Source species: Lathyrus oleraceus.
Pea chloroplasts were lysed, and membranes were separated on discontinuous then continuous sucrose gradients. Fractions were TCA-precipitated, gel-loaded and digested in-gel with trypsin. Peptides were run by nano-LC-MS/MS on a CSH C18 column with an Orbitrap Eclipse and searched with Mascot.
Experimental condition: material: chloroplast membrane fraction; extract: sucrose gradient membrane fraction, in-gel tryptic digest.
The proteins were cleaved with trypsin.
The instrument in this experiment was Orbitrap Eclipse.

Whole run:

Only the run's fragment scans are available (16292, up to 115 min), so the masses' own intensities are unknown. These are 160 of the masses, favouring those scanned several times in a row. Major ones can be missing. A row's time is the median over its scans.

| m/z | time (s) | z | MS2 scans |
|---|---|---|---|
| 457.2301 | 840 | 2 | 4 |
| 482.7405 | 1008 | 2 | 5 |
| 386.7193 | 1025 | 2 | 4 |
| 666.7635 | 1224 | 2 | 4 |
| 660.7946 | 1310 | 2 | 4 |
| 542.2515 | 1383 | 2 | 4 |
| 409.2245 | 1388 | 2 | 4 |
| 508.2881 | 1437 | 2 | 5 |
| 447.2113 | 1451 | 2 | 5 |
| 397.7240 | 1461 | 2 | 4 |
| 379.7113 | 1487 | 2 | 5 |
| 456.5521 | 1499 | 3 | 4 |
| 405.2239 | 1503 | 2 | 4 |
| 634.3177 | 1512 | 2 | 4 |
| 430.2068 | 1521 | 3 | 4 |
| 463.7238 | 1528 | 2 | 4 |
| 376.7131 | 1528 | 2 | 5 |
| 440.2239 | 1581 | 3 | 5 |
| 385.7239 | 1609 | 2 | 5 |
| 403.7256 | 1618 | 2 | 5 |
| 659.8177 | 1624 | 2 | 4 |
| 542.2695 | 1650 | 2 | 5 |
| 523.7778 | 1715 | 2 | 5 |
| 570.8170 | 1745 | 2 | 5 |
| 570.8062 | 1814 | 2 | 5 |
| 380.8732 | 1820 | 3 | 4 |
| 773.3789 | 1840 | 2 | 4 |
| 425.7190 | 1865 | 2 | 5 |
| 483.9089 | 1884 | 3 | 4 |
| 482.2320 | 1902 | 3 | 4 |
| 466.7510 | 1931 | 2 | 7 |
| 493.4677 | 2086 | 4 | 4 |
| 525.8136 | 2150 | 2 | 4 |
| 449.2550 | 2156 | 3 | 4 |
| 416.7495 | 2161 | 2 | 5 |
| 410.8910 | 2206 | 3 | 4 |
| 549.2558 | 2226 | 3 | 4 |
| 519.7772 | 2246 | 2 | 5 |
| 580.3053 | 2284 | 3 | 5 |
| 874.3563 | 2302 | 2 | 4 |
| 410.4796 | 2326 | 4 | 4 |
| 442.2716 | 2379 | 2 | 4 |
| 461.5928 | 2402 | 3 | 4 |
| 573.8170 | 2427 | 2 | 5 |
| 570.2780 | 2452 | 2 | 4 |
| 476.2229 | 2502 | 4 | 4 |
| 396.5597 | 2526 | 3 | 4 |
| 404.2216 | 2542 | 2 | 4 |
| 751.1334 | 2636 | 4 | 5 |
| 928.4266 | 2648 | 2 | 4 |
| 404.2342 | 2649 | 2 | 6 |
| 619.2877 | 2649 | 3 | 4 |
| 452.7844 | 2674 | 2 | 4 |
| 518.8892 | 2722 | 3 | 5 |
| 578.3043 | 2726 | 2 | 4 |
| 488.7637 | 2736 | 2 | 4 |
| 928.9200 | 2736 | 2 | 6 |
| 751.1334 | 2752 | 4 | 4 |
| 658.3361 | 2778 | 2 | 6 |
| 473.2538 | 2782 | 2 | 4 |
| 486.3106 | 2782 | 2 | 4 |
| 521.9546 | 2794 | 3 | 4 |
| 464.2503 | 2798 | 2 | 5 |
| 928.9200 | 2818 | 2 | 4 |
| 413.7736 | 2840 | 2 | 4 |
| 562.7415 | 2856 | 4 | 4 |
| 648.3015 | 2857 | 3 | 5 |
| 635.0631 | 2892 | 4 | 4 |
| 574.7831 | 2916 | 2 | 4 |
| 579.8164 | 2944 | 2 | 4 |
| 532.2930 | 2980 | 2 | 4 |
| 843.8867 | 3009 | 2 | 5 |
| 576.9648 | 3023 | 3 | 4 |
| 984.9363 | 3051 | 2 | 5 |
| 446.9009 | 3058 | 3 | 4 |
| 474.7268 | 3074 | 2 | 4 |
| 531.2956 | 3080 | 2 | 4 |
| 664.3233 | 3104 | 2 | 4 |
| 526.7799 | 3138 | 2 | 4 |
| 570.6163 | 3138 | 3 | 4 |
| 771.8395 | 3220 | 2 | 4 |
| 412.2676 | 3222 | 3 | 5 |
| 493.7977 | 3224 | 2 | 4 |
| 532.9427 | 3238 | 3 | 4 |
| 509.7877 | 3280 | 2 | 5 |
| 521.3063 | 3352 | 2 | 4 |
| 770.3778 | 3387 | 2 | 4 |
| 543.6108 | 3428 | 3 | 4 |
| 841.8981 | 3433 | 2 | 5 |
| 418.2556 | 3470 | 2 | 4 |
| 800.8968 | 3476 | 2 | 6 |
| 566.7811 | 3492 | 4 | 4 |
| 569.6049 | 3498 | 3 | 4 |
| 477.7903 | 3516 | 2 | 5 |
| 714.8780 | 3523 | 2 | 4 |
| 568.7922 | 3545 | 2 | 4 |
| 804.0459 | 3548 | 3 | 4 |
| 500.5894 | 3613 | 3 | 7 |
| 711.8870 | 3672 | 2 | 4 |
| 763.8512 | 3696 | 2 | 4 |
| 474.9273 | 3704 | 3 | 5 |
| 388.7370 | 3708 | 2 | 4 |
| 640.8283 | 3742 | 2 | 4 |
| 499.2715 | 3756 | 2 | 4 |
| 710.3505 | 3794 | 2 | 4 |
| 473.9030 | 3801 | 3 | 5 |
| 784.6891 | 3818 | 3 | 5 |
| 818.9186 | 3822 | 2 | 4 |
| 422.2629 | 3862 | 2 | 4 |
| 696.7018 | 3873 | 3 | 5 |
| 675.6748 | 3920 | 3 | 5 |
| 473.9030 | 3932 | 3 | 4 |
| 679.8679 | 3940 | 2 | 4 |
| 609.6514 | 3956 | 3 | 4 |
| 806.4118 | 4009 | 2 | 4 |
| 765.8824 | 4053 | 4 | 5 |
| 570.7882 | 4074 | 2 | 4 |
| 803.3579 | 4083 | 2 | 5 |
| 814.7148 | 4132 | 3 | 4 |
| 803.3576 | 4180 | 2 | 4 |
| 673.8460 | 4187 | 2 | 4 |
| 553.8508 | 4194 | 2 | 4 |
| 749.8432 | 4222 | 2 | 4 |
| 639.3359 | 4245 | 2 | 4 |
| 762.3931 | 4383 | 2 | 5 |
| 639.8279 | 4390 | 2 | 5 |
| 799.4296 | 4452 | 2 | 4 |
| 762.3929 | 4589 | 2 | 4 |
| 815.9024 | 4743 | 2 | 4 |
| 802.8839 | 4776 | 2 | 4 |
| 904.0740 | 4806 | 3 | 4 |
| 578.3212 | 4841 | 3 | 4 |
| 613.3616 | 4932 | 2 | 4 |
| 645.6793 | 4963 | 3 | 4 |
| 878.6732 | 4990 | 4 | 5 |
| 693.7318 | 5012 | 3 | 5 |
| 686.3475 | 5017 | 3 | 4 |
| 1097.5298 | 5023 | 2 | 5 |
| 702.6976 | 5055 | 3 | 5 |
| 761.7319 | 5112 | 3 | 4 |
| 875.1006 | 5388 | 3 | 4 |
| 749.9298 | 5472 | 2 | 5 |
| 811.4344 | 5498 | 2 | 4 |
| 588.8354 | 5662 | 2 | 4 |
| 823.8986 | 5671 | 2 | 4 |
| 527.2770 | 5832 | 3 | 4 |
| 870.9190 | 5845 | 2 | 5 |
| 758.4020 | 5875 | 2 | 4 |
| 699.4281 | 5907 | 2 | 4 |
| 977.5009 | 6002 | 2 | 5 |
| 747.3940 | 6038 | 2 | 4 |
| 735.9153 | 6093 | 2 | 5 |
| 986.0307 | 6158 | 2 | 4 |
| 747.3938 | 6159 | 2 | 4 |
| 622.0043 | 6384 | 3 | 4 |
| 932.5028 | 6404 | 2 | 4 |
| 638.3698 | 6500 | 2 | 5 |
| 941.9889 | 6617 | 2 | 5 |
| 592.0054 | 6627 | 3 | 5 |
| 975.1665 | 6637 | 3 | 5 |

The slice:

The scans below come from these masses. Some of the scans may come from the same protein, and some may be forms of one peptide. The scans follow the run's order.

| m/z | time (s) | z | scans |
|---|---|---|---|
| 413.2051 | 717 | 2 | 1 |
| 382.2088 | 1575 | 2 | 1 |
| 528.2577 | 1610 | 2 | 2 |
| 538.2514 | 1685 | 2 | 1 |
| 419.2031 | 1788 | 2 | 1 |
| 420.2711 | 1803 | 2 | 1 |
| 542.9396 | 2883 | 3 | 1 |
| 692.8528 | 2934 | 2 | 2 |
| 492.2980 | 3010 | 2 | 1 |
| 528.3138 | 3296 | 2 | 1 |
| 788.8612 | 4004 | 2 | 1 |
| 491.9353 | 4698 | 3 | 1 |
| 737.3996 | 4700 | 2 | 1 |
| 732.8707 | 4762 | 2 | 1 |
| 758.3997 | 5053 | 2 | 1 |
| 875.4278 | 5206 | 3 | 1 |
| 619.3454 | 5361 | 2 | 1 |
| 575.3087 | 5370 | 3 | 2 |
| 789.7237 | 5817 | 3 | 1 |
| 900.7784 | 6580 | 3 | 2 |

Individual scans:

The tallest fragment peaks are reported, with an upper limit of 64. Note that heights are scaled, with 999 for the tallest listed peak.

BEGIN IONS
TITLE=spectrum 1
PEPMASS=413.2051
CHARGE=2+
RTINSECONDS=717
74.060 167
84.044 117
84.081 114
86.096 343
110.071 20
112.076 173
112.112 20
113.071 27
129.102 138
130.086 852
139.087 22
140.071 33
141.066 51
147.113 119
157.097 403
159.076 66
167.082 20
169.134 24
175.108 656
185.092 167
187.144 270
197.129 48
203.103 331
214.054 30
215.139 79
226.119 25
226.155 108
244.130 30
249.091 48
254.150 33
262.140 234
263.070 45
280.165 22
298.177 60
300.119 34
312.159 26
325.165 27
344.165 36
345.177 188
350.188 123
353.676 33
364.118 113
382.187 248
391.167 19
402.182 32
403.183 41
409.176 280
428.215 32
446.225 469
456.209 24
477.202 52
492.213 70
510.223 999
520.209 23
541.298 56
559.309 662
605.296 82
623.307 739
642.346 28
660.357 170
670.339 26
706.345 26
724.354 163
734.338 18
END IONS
Peptide call: TTITM[Oxidation]DK - almost certain, 99%
Assigned peaks: 74.060: a1, 84.081: imm(K-17), 86.096: imm(L/I), 129.102: y1-18, 130.086: y1-17, 147.113: y1, 175.108: a2, 185.092: b2-18, 187.144: int TI-28, 197.129: int TI-18, 203.103: b2, 215.139: int TI, 244.130: y2-18, 249.091: int TM[Oxidation], 262.140: y2, 263.070: int M[Oxidation]D, 298.177: b3-18, 312.159: y5^2, 345.177: y3-64, 353.676: y6-18^2, 364.118: int TM[Oxidation]D, 391.167: y3-18, 409.176: y3, 446.225: y4-64, 477.202: int ITM[Oxidation]D, 492.213: y4-18, 510.223: y4, 559.309: y5-64, 605.296: y5-18, 623.307: y5, 660.357: y6-64, 706.345: y6-18, 724.354: y6

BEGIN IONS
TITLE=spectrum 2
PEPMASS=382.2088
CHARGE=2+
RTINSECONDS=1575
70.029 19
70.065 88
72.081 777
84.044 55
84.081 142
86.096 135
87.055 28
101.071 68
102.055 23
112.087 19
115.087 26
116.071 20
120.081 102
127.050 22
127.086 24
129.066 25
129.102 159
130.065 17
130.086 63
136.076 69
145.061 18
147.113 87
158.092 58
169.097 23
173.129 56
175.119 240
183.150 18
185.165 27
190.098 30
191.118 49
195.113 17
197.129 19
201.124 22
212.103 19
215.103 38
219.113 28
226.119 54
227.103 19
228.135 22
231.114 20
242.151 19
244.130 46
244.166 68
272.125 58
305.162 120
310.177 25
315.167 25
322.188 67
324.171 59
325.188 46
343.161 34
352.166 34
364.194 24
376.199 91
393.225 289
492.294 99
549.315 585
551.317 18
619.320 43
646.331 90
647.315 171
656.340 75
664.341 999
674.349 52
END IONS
Peptide call: VN[Deamidated]GVAFR - almost certain, 99%
Assigned peaks: 72.081: imm(V), 112.087: imm(R-17), 120.081: imm(F), 158.092: y1-17, 175.119: y1, 191.118: int AF-28, 215.103: b2, 219.113: int AF, 228.135: int GVA, 244.130: a3, 272.125: b3, 305.162: y2-17, 322.188: y2, 343.161: int N[Deamidated]GVA, 376.199: y3-17, 393.225: y3, 492.294: y4, 549.315: y5, 647.315: y6-17, 664.341: y6

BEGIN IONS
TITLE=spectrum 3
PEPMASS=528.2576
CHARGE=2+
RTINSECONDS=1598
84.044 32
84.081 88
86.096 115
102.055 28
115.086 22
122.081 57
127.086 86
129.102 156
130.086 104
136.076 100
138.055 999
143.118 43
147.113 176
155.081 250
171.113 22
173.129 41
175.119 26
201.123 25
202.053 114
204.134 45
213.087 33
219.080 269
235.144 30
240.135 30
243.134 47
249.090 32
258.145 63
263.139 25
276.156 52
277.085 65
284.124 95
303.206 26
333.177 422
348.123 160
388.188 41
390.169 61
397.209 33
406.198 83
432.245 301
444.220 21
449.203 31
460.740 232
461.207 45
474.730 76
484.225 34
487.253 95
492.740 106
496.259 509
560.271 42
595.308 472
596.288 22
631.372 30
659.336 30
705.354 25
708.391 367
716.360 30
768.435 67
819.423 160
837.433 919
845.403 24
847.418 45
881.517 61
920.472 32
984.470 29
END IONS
Peptide call: AM[Oxidation]ELYVGEK - almost certain, 99%
Assigned peaks: 84.044: imm(E-18), 84.081: imm(K-17), 86.096: imm(L/I), 102.055: imm(E), 129.102: y1-18, 130.086: y1-17, 136.076: imm(Y), 147.113: y1, 155.081: b2-64, 219.080: b2, 235.144: int YV-28, 243.134: int EL, 249.090: int M[Oxidation]E-28, 258.145: y2-18, 263.139: int YV, 276.156: y2, 277.085: int M[Oxidation]E, 284.124: b3-64, 333.177: y3, 348.123: b3, 388.188: int ELY-18, 390.169: int M[Oxidation]EL, 397.209: b4-64, 406.198: int ELY, 432.245: y4, 449.203: int YVGE, 460.740: y8-64^2, 461.207: b4, 484.225: y8-17^2, 492.740: y8^2, 496.259: prec-64^2, 560.271: b5-64, 595.308: y5, 659.336: b6-64, 708.391: y6, 716.360: b7-64, 819.423: y7-18, 837.433: y7, 845.403: b8-64, 920.472: y8-64, 984.470: y8

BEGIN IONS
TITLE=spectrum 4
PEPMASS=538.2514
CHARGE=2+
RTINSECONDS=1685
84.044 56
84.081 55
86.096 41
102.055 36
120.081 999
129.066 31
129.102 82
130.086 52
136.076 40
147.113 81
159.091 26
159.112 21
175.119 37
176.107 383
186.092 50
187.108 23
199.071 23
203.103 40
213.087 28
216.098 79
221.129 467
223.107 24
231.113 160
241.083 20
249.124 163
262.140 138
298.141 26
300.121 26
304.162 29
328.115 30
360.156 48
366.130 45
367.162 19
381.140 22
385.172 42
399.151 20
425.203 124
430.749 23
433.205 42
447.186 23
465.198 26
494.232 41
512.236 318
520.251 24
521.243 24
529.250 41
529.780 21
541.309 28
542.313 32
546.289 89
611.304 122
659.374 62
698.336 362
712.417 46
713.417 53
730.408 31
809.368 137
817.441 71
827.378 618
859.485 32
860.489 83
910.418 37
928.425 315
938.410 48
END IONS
Peptide call: FTESVSYDK - almost certain, 99%
Assigned peaks: 84.044: imm(E-18), 84.081: imm(K-17), 102.055: imm(E), 120.081: imm(F), 129.102: y1-18, 130.086: y1-17, 136.076: imm(Y), 147.113: y1, 159.112: int SV-28, 187.108: int SV, 221.129: a2, 231.113: b2-18, 249.124: b2, 262.140: y2, 360.156: b3-18, 366.130: int SYD, 425.203: y3, 447.186: b4-18, 465.198: b4, 512.236: y4, 529.250: prec-18^2, 611.304: y5, 698.336: y6, 809.368: y7-18, 827.378: y7, 910.418: y8-18, 928.425: y8

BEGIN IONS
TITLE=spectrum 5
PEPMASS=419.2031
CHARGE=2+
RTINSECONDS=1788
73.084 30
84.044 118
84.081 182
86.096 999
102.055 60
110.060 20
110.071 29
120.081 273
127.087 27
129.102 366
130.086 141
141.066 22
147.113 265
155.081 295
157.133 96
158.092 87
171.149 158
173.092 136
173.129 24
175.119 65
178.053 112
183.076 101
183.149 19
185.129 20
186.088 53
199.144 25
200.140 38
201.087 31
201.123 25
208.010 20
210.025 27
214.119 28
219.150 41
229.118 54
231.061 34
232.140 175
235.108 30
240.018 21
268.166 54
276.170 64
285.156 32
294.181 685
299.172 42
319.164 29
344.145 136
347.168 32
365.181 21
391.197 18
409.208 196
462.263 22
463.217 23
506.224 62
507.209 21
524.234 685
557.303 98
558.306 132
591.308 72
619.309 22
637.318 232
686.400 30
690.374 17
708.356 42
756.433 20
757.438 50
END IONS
Peptide call: EAIDDFK - almost certain, 99%
Assigned peaks: 84.044: imm(E-18), 84.081: imm(K-17), 86.096: imm(L/I), 102.055: a1, 120.081: imm(F), 129.102: y1-18, 130.086: y1-17, 147.113: y1, 157.133: int AI-28, 173.092: a2, 183.076: b2-18, 185.129: int AI, 201.087: b2, 201.123: int ID-28, 229.118: int ID, 231.061: int DD, 276.170: y2-18, 294.181: y2, 319.164: y5^2, 344.145: int IDD, 391.197: y3-18, 409.208: y3, 506.224: y4-18, 507.209: y4-17, 524.234: y4, 619.309: y5-18, 637.318: y5, 708.356: y6

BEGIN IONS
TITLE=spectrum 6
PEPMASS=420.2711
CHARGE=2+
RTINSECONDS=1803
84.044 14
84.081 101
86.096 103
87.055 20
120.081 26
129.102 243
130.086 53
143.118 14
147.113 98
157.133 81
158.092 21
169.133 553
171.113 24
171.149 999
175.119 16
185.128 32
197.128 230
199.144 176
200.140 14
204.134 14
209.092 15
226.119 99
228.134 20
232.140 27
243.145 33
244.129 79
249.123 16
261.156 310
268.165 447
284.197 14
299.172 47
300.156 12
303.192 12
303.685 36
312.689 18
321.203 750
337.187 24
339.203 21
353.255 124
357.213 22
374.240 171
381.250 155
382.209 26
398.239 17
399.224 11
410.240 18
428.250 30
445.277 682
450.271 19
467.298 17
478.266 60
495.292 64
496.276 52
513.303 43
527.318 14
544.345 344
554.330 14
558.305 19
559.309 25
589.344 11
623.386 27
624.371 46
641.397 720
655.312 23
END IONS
Peptide call: VVPVALNK - almost certain, 99%
Assigned peaks: 84.081: imm(K-17), 86.096: imm(L/I), 87.055: imm(N), 129.102: y1-18, 130.086: y1-17, 143.118: int VA-28, 147.113: y1, 157.133: int AL-28, 169.133: int VP-28, 171.113: int VA, 171.149: a2, 185.128: int AL, 197.128: int VP, 199.144: b2, 200.140: int LN-28, 228.134: int LN, 243.145: y2-18, 244.129: y2-17, 261.156: y2, 268.165: int PVA, 284.197: int VAL, 299.172: int ALN, 312.689: y6-17^2, 321.203: y6^2, 357.213: y3-17, 374.240: y3, 381.250: int PVAL, 398.239: int VALN, 428.250: y4-17, 445.277: y4, 495.292: int PVALN, 527.318: y5-17, 544.345: y5, 624.371: y6-17, 641.397: y6

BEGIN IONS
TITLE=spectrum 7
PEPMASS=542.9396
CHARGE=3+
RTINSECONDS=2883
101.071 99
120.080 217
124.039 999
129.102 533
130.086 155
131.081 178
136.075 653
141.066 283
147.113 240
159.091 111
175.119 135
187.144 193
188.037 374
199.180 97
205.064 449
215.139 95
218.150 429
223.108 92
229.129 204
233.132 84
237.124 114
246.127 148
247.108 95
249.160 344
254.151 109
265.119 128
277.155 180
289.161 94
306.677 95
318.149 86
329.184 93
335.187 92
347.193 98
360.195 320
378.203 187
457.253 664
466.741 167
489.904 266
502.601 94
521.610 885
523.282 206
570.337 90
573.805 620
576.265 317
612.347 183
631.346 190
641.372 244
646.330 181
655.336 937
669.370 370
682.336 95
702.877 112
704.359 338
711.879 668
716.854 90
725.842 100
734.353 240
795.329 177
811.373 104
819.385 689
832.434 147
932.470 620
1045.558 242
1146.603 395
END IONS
Peptide call: GM[Oxidation]IYTLLDKNDEAK - almost certain, 99%
Assigned peaks: 129.102: y1-18, 130.086: y1-17, 136.075: imm(Y), 141.066: b2-64, 147.113: y1, 187.144: int TL-28, 205.064: b2, 215.139: int TL, 218.150: y2, 237.124: int YT-28, 247.108: int YT-18, 249.160: int IY-28, 254.151: b3-64, 265.119: int YT, 277.155: int IY, 318.149: b3, 329.184: y3-18, 347.193: y3, 360.195: int IYT-18, 378.203: int IYT, 466.741: y8^2, 521.610: prec-64^3, 523.282: y9^2, 573.805: y10^2, 576.265: y5, 631.346: b6-64, 646.330: y11-18^2, 655.336: y11^2, 702.877: y12-18^2, 704.359: y6, 711.879: y12^2, 819.385: y7, 932.470: y8, 1045.558: y9, 1146.603: y10

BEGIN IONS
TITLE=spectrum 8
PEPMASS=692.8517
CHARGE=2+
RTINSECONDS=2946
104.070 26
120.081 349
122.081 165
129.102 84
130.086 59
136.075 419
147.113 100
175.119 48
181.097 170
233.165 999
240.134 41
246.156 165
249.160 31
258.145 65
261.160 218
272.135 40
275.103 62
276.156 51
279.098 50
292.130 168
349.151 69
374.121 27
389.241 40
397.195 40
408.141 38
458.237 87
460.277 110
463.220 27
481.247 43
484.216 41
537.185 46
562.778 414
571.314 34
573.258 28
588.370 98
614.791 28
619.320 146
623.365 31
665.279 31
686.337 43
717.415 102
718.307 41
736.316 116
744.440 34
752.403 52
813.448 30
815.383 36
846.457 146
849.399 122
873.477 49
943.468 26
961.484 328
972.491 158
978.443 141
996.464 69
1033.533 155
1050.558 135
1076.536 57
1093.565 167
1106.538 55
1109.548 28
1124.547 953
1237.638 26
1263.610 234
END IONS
Peptide call: FIYDEEKALEK - almost certain, 99%
Assigned peaks: 120.081: imm(F), 129.102: y1-18, 130.086: y1-17, 136.075: imm(Y), 147.113: y1, 233.165: a2, 258.145: y2-18, 261.160: b2, 276.156: y2, 279.098: int YD, 374.121: int DEE, 389.241: y3, 408.141: int YDE, 460.277: y4, 463.220: b7^2, 481.247: y8^2, 537.185: int YDEE, 562.778: y9^2, 588.370: y5, 619.320: y10^2, 717.415: y6, 846.457: y7, 943.468: y8-18, 961.484: y8, 996.464: b8, 1106.538: y9-18, 1109.548: b9, 1124.547: y9, 1237.638: y10

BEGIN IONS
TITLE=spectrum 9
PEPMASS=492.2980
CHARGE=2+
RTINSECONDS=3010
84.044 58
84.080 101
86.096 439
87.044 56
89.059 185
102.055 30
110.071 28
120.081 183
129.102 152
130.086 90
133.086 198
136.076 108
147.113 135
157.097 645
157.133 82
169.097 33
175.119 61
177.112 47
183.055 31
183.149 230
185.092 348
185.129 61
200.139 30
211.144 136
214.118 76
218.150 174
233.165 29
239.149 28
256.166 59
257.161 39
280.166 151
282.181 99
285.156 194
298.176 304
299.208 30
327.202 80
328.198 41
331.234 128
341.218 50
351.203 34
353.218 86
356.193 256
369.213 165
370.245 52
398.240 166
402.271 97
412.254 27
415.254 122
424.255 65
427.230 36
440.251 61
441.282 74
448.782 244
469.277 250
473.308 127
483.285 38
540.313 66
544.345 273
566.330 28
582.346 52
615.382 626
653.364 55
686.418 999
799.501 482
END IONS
Peptide call: SPLAAAAAIAK - almost certain, 99%
Assigned peaks: 84.080: imm(K-17), 86.096: imm(L/I), 129.102: y1-18, 130.086: y1-17, 147.113: y1, 157.097: a2, 157.133: int LA-28, 183.149: int PL-28, 185.092: b2, 185.129: int LA, 200.139: y2-18, 211.144: int PL, 214.118: int AAA, 218.150: y2, 256.166: int LAA, 280.166: b3-18, 282.181: int PLA, 285.156: int AAAA, 298.176: b3, 327.202: int LAAA, 331.234: y3, 341.218: a4, 351.203: b4-18, 353.218: int PLAA, 369.213: b4, 402.271: y4, 412.254: a5, 424.255: int PLAAA, 440.251: b5, 448.782: y10^2, 473.308: y5, 544.345: y6, 615.382: y7, 653.364: b8, 686.418: y8, 799.501: y9

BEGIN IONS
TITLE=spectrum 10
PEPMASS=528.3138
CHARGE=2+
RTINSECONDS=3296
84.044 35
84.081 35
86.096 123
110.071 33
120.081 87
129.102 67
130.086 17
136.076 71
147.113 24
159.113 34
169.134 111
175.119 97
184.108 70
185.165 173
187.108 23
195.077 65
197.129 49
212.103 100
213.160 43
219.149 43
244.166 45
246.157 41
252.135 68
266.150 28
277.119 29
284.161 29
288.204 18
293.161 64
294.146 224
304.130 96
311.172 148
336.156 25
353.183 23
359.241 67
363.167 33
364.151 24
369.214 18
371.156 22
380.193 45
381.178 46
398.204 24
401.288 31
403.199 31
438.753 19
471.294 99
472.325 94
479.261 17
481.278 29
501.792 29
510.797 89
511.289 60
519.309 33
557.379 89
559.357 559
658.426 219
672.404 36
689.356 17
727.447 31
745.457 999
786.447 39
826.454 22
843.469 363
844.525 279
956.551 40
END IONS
Peptide call: NPVSVSLIAR - almost certain, 99%
Assigned peaks: 86.096: imm(L/I), 159.113: int VS-28, 169.134: int PV-28, 175.119: y1, 184.108: a2, 187.108: int VS, 195.077: b2-17, 197.129: int PV, 212.103: b2, 246.157: y2, 266.150: int PVS-18, 284.161: int PVS, 293.161: b3-18, 294.146: b3-17, 311.172: b3, 359.241: y3, 380.193: b4-18, 381.178: b4-17, 398.204: b4, 471.294: y9^2, 472.325: y4, 479.261: b5-18, 519.309: prec-18^2, 559.357: y5, 658.426: y6, 727.447: y7-18, 745.457: y7, 844.525: y8

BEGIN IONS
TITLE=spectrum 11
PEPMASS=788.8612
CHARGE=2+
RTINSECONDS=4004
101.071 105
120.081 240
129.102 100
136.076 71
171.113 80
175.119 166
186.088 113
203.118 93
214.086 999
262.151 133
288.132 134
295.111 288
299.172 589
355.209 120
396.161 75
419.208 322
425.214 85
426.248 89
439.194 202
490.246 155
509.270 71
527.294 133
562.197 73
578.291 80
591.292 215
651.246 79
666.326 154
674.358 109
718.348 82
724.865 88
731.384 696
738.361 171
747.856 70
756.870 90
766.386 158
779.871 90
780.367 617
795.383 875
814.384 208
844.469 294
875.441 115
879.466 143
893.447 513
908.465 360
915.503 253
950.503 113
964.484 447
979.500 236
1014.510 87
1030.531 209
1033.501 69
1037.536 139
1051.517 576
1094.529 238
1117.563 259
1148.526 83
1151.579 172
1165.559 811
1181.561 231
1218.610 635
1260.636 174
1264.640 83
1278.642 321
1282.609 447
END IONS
Peptide call: FM[Oxidation]TSDALGFTAPM[Oxidation]R - almost certain, 99%
Assigned peaks: 120.081: imm(F), 175.119: y1, 295.111: b2, 355.209: y3-64, 396.161: b3, 419.208: y3, 426.248: y4-64, 490.246: y4, 527.294: y5-64, 591.292: y5, 651.246: b6-18, 674.358: y6-64, 731.384: y7-64, 738.361: y6, 795.383: y7, 844.469: y8-64, 908.465: y8, 915.503: y9-64, 979.500: y9, 1030.531: y10-64, 1094.529: y10, 1117.563: y11-64, 1181.561: y11, 1218.610: y12-64, 1282.609: y12

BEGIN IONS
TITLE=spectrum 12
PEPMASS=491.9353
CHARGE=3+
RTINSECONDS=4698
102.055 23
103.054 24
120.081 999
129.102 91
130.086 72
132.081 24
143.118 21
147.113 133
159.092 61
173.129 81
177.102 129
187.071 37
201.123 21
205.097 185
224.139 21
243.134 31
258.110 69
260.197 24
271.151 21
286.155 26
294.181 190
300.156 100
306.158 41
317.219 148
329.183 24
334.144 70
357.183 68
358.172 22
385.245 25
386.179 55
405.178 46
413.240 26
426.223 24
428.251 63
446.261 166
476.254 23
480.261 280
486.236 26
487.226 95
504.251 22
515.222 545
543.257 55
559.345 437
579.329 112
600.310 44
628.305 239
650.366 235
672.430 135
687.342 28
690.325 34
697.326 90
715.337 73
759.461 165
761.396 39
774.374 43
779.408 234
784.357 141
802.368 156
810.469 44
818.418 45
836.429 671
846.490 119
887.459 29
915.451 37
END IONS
Peptide call: NRDELSSIIEGLK - almost certain, 99%
Assigned peaks: 102.055: imm(E), 129.102: y1-18, 130.086: y1-17, 147.113: y1, 260.197: y2, 271.151: b2, 300.156: int IEG, 317.219: y3, 358.172: b6^2, 386.179: b3, 413.240: int IIEG, 428.251: y4-18, 446.261: y4, 487.226: a4, 515.222: b4, 559.345: y5, 600.310: a5, 628.305: b5, 672.430: y6, 687.342: a6, 697.326: b6-18, 715.337: b6, 759.461: y7, 774.374: a7, 784.357: b7-18, 802.368: b7, 846.490: y8, 887.459: a8, 915.451: b8
Likely also present: FGEAVWFK (2+), giving 205.097: b2, 294.181: y2, 405.178: b4, 480.261: y3, 579.329: y4, 650.366: y5, 690.325: b6, 779.408: y6, 836.429: y7

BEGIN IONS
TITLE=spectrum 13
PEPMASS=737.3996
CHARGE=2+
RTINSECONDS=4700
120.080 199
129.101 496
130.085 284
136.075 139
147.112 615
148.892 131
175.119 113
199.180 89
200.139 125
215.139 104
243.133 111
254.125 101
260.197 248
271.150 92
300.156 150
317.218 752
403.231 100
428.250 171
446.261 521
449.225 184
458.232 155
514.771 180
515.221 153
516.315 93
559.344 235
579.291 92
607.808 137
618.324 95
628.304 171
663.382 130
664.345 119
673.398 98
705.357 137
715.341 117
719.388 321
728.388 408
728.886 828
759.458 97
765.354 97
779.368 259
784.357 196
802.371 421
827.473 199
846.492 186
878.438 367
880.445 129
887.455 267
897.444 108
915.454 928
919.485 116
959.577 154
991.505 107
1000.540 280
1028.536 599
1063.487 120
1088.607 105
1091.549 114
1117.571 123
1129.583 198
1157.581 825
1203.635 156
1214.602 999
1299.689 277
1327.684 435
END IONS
The same neutral mass as scan 12, in a different charge state and at about the same time. The peaks in common include scan 12's b8, y1, y2, y3, y4, y5, y7 and y8.
Peptide call: NRDELSSIIEGLK - almost certain, 99%
Assigned peaks: 129.101: y1-18, 130.085: y1-17, 147.112: y1, 215.139: int EL-28, 243.133: int EL, 254.125: b2-17, 260.197: y2, 271.150: b2, 317.218: y3, 428.250: y4-18, 446.261: y4, 449.225: b8-18^2, 458.232: b8^2, 514.771: b9^2, 515.221: b4, 559.344: y5, 579.291: b10^2, 607.808: b11^2, 628.304: b5, 664.345: b12^2, 715.341: b6, 728.388: prec-18^2, 728.886: prec-17^2, 759.458: y7, 784.357: b7-18, 802.371: b7, 846.492: y8, 887.455: a8, 897.444: b8-18, 915.454: b8, 959.577: y9, 1000.540: a9, 1028.536: b9, 1129.583: a10, 1157.581: b10, 1203.635: y11, 1214.602: b11, 1299.689: a12, 1327.684: b12
Likely also present: LGEHNIDVLEGNEQFINAAK (3+), giving 300.156: b3, 403.231: y4, 516.315: y5, 663.382: y6, 779.368: b7, 878.438: b8, 1091.549: y10

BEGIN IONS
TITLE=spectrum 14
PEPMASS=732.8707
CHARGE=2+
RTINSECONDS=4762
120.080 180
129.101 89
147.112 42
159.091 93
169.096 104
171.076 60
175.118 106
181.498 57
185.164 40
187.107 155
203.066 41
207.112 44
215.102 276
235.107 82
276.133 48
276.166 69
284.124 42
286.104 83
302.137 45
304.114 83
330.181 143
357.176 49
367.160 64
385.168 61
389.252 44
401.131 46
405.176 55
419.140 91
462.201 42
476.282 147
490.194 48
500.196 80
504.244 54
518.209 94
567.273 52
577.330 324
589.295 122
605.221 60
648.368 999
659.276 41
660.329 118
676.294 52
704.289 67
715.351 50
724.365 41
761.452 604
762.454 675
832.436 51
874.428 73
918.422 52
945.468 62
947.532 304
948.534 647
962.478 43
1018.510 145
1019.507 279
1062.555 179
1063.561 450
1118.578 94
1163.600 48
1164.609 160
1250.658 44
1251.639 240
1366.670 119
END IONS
Peptide call: VDSTDWIATSLTR - almost certain, 99%
Assigned peaks: 159.091: imm(W), 175.118: y1, 187.107: a2, 203.066: int DS, 215.102: b2, 276.166: y2, 284.124: b3-18, 286.104: int DST-18, 302.137: b3, 304.114: int DST, 385.168: b4-18, 389.252: y3, 419.140: int DSTD, 476.282: y4, 490.194: int STDW, 500.196: b5-18, 518.209: b5, 577.330: y5, 648.368: y6, 676.294: a6, 704.289: b6, 724.365: prec-17^2, 761.452: y7, 947.532: y8, 1062.555: y9, 1163.600: y10

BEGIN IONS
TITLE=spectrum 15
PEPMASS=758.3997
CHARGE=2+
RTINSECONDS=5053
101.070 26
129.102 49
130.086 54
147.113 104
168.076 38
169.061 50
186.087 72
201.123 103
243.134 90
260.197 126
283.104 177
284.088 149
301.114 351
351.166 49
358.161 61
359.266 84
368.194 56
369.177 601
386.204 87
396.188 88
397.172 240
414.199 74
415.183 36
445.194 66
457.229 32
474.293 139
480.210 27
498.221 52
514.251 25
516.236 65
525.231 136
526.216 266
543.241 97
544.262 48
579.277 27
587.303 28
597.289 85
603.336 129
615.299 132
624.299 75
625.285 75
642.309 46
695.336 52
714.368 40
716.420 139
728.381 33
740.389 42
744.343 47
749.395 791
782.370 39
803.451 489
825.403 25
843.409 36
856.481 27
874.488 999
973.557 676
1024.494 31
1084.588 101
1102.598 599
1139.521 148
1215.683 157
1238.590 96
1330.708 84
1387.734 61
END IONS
Peptide call: QGDIEVASLEDVIK - almost certain, 99%
Assigned peaks: 101.070: a1, 129.102: y1-18, 130.086: y1-17, 147.113: y1, 168.076: b2-18, 169.061: b2-17, 186.087: b2, 201.123: int SL, 243.134: int IE, 260.197: y2, 283.104: b3-18, 284.088: b3-17, 301.114: b3, 358.161: int DIE, 359.266: y3, 386.204: a4, 396.188: b4-18, 397.172: b4-17, 414.199: b4, 415.183: int GDIE, 445.194: int SLED, 457.229: int DIEV, 474.293: y4, 525.231: b5-18, 526.216: b5-17, 543.241: b5, 603.336: y5, 624.299: b6-18, 625.285: b6-17, 642.309: b6, 695.336: b7-18, 716.420: y6, 749.395: prec-18^2, 782.370: b8-18, 803.451: y7, 856.481: y8-18, 874.488: y8, 973.557: y9, 1024.494: b10-18, 1084.588: y10-18, 1102.598: y10, 1139.521: b11-18, 1215.683: y11, 1238.590: b12-18, 1330.708: y12, 1387.734: y13

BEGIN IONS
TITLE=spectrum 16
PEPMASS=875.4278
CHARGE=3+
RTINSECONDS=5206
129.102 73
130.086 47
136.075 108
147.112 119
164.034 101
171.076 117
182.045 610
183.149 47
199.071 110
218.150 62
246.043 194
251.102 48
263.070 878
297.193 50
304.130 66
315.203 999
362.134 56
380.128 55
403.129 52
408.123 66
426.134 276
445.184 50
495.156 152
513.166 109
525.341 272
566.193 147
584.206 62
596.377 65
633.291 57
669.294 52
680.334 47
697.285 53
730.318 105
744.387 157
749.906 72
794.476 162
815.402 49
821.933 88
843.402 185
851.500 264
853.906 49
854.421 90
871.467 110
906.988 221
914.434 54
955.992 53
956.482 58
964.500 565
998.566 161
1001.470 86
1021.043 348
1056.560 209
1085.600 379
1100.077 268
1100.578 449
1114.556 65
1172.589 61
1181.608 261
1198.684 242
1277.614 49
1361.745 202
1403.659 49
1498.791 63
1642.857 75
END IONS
Peptide call: DM[Oxidation]YSALN[Deamidated]AVSGHYISFGPTAPIPAK - almost certain, 99%
Assigned peaks: 129.102: y1-18, 130.086: y1-17, 136.075: imm(Y), 147.112: y1, 199.071: b2-64, 218.150: y2, 251.102: int YS, 263.070: b2, 297.193: y3-18, 315.203: y3, 362.134: b3-64, 408.123: b3-18, 426.134: b3, 445.184: int SGHY, 495.156: b4-18, 513.166: b4, 525.341: y5, 566.193: b5-18, 584.206: b5, 596.377: y6, 633.291: b6-64, 669.294: a6, 697.285: b6, 749.906: y14^2, 794.476: y8, 821.933: y16^2, 851.500: y9, 871.467: y17^2, 906.988: y18^2, 955.992: y19-17^2, 964.500: y19^2, 998.566: y10, 1021.043: y20^2, 1056.560: y21^2, 1085.600: y11, 1100.077: y22^2, 1100.578: y22^2 isotope, 1181.608: y23^2, 1198.684: y12, 1361.745: y13, 1642.857: y16

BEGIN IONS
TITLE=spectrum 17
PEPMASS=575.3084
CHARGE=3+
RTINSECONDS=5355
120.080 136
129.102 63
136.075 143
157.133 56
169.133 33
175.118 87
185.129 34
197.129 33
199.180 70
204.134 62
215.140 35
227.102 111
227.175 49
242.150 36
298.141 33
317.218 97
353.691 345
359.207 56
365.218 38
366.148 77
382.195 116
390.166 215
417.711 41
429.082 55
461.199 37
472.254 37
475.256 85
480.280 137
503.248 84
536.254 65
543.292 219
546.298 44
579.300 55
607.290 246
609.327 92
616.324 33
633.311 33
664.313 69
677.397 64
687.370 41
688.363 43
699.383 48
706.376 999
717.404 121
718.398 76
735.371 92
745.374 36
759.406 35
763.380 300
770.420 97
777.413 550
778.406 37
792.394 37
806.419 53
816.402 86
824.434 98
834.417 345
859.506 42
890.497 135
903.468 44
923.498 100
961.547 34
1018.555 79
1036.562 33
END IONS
Peptide call: FAM[Oxidation]LGAVGAIAPEYLGK - almost certain, 99%
Assigned peaks: 120.080: imm(F), 129.102: y1-18, 136.075: imm(Y), 157.133: int AI-28, 185.129: int AI, 204.134: y2, 227.102: int PE, 242.150: int LGA, 298.141: int APE, 317.218: y3, 353.691: y6^2, 366.148: b3, 390.166: int PEY, 472.254: b5-64, 480.280: y4, 503.248: int PEYL, 536.254: b5, 543.292: b6-64, 579.300: a6, 607.290: b6, 609.327: y5, 688.363: y6-18, 699.383: b8-64, 706.376: y6, 745.374: b8-18, 759.406: y7-18, 763.380: b8, 770.420: b9-64, 777.413: y7, 806.419: a9, 816.402: b9-18, 834.417: b9, 890.497: y8

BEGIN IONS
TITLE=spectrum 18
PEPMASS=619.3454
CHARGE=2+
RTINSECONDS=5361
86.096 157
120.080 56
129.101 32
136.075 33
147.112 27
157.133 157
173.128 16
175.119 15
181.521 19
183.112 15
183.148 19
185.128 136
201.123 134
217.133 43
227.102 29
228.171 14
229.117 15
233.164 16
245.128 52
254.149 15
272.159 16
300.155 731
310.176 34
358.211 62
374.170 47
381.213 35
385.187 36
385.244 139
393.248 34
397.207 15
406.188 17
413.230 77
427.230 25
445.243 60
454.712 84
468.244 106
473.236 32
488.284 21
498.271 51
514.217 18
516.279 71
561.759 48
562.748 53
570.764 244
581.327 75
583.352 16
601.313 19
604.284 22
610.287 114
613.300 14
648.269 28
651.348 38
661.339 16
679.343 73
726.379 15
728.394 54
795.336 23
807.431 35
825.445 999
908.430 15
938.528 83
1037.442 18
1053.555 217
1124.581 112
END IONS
Peptide call: IADIPFLSAYK - almost certain, 99%
Assigned peaks: 86.096: imm(L/I), 120.080: imm(F), 129.101: y1-18, 136.075: imm(Y), 147.112: y1, 157.133: a2, 173.128: int LS-28, 183.112: int LS-18, 185.128: b2, 201.123: int LS, 217.133: int PF-28, 229.117: int DI, 245.128: int PF, 272.159: a3, 300.155: b3, 310.176: y2, 358.211: int IPF, 381.213: y3, 397.207: int ADIP, 413.230: y7^2, 445.243: int PFLS, 468.244: y4, 473.236: int DIPF, 516.279: int PFLSA, 581.327: y5, 679.343: int PFLSAY, 728.394: y6, 807.431: y7-18, 825.445: y7, 938.528: y8, 1053.555: y9, 1124.581: y10

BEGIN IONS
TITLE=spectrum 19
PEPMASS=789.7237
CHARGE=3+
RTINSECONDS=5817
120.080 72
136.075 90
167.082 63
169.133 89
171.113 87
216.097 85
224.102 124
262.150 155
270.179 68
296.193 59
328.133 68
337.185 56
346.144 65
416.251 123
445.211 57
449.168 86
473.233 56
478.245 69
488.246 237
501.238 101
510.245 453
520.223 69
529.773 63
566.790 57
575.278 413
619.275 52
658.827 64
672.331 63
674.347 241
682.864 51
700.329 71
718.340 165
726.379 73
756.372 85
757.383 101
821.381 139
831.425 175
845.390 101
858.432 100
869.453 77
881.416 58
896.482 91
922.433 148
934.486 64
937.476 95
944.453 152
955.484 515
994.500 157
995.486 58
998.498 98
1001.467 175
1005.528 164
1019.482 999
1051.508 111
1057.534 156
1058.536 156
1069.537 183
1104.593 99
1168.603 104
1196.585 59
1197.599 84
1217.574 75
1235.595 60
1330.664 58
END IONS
Peptide call: VGIFDADIYGPSLPTM[Oxidation]VSPESR - almost certain, 99%
Assigned peaks: 120.080: imm(F), 136.075: imm(Y), 171.113: int GI, 262.150: y2, 270.179: b3, 328.133: int PTM[Oxidation]-18, 346.144: int PTM[Oxidation], 445.211: int PTM[Oxidation]V, 449.168: int FDAD, 478.245: y9-64^2, 488.246: y4, 501.238: y9-18^2, 510.245: y9^2, 566.790: y10^2, 575.278: y5, 658.827: y12^2, 674.347: y6, 700.329: b7-18, 718.340: b7, 757.383: y7-64, 821.381: y7, 831.425: b8, 858.432: y8-64, 922.433: y8, 955.484: y9-64, 1001.467: y9-18, 1019.482: y9, 1051.508: b10, 1217.574: b12-18, 1235.595: b12, 1330.664: b13-18
Likely also present: TNPVVAEIFSLM[Oxidation]SR (2+), giving 216.097: b2, 756.372: y6, 869.453: y7, 998.498: y8, 1069.537: y9, 1168.603: y10

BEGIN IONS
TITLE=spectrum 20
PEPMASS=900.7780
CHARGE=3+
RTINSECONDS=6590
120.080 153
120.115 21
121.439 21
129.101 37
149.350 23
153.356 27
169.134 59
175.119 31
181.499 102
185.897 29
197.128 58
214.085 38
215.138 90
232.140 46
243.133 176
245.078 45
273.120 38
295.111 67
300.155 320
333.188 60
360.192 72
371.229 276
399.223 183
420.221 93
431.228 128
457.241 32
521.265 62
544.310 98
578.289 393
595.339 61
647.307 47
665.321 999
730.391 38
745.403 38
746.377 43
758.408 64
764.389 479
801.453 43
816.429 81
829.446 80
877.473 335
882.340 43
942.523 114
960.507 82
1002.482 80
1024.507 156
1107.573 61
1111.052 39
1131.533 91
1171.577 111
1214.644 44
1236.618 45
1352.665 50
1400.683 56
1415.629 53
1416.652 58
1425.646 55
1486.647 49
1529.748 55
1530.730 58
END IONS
Peptide call: LEGVPVYALSNAADEFM[Oxidation]LVSGTSTGR - almost certain, 99%
Assigned peaks: 120.080: imm(F), 169.134: int VP-28, 175.119: y1, 197.128: int VP, 215.138: a2, 232.140: y2, 243.133: b2, 245.078: int DE, 273.120: int SNA, 295.111: int FM[Oxidation], 300.155: b3, 333.188: y3, 360.192: int PVY, 371.229: a4, 399.223: b4, 420.221: y4, 431.228: int PVYA, 521.265: y5, 544.310: int PVYAL, 578.289: y6, 595.339: b6, 647.307: y7-18, 665.321: y7, 746.377: y8-18, 758.408: b7, 764.389: y8, 801.453: a8, 829.446: b8, 877.473: y9, 942.523: b9, 960.507: y10-64, 1024.507: y10, 1107.573: y11-64, 1171.577: y11, 1214.644: b12, 1236.618: y12-64, 1529.748: b15

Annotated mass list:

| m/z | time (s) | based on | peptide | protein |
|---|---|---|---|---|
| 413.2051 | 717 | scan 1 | TTITM[Oxidation]DK | Photosystem II repair protein PSB27-H1, chloroplastic (A0A9D4VHL1) |
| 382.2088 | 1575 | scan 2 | VN[Deamidated]GVAFR | Protein TIC 22-like, chloroplastic (A0A9D4VM10) |
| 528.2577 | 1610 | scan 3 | AM[Oxidation]ELYVGEK | Transmembrane protein (A0A9D4XG29) |
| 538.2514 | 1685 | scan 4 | FTESVSYDK | argininosuccinate lyase (A0A9D5AG87) |
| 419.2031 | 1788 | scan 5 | EAIDDFK | TOC64 |
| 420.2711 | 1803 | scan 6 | VVPVALNK | Protein TIC 22-like, chloroplastic (A0A9D4VM10) |
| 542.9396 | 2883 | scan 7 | GM[Oxidation]IYTLLDKNDEAK | Protein SLOW GREEN 1, chloroplastic (A0A9D4ZX40) |
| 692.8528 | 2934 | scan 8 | FIYDEEKALEK | glyceraldehyde-3-phosphate dehydrogenase (NADP(+)) (phosphorylating) (A0A9D4WKT7) |
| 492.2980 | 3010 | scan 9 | SPLAAAAAIAK | ARC6 IMS domain-containing protein (A0A9D4W021) |
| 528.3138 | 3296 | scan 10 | NPVSVSLIAR | TOC64 |
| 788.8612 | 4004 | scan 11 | FM[Oxidation]TSDALGFTAPM[Oxidation]R | argininosuccinate lyase (A0A9D5AG87) |
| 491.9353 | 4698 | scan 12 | NRDELSSIIEGLK | Cyanobacterial aminoacyl-tRNA synthetase CAAD domain-containing protein (A0A9D4YDW2) |
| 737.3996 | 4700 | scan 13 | NRDELSSIIEGLK | Cyanobacterial aminoacyl-tRNA synthetase CAAD domain-containing protein (A0A9D4YDW2) |
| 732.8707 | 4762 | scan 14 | VDSTDWIATSLTR | peptidylprolyl isomerase (A0A9D4ZTX9) |
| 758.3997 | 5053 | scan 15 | QGDIEVASLEDVIK | Protein TIC 22-like, chloroplastic (A0A9D4VM10) |
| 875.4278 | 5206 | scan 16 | DM[Oxidation]YSALN[Deamidated]AVSGHYISFGPTAPIPAK | Photosystem II repair protein PSB27-H1, chloroplastic (A0A9D4VHL1) |
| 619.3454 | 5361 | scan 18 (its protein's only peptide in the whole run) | IADIPFLSAYK | Calnexin homolog (A0A9D4ZT44) (rests on one peptide) |
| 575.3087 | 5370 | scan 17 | FAM[Oxidation]LGAVGAIAPEYLGK | lhca3 |
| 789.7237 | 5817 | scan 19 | VGIFDADIYGPSLPTM[Oxidation]VSPESR | Fe-S cluster assembly factor HCF101, chloroplastic (A0A9D5BE76) |
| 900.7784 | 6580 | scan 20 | LEGVPVYALSNAADEFM[Oxidation]LVSGTSTGR | Protein TIC 22-like, chloroplastic (A0A9D4VM10) |

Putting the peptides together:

- Scans 1 and 16: 2 peptides of Photosystem II repair protein PSB27-H1, chloroplastic (KIW84_070972, A0A9D4VHL1). These scans cover residues 83-89 and 126-150 of its 170 residues.
- Scans 2, 6, 15 and 20: 4 peptides of Protein TIC 22-like, chloroplastic (KIW84_071927, A0A9D4VM10). These scans cover residues 78-103, 135-142, 148-154 and 229-242 of its 273 residues.
- Scans 4 and 11: 2 peptides of argininosuccinate lyase (KIW84_051596, A0A9D5AG87). These scans cover residues 94-102 and 284-297 of its 533 residues.
- Scans 5 and 10: 2 peptides of Translocon at the outer membrane of chloroplasts 64 (TOC64, Q9MUK5). These scans cover residues 427-436 and 563-569 of its 593 residues.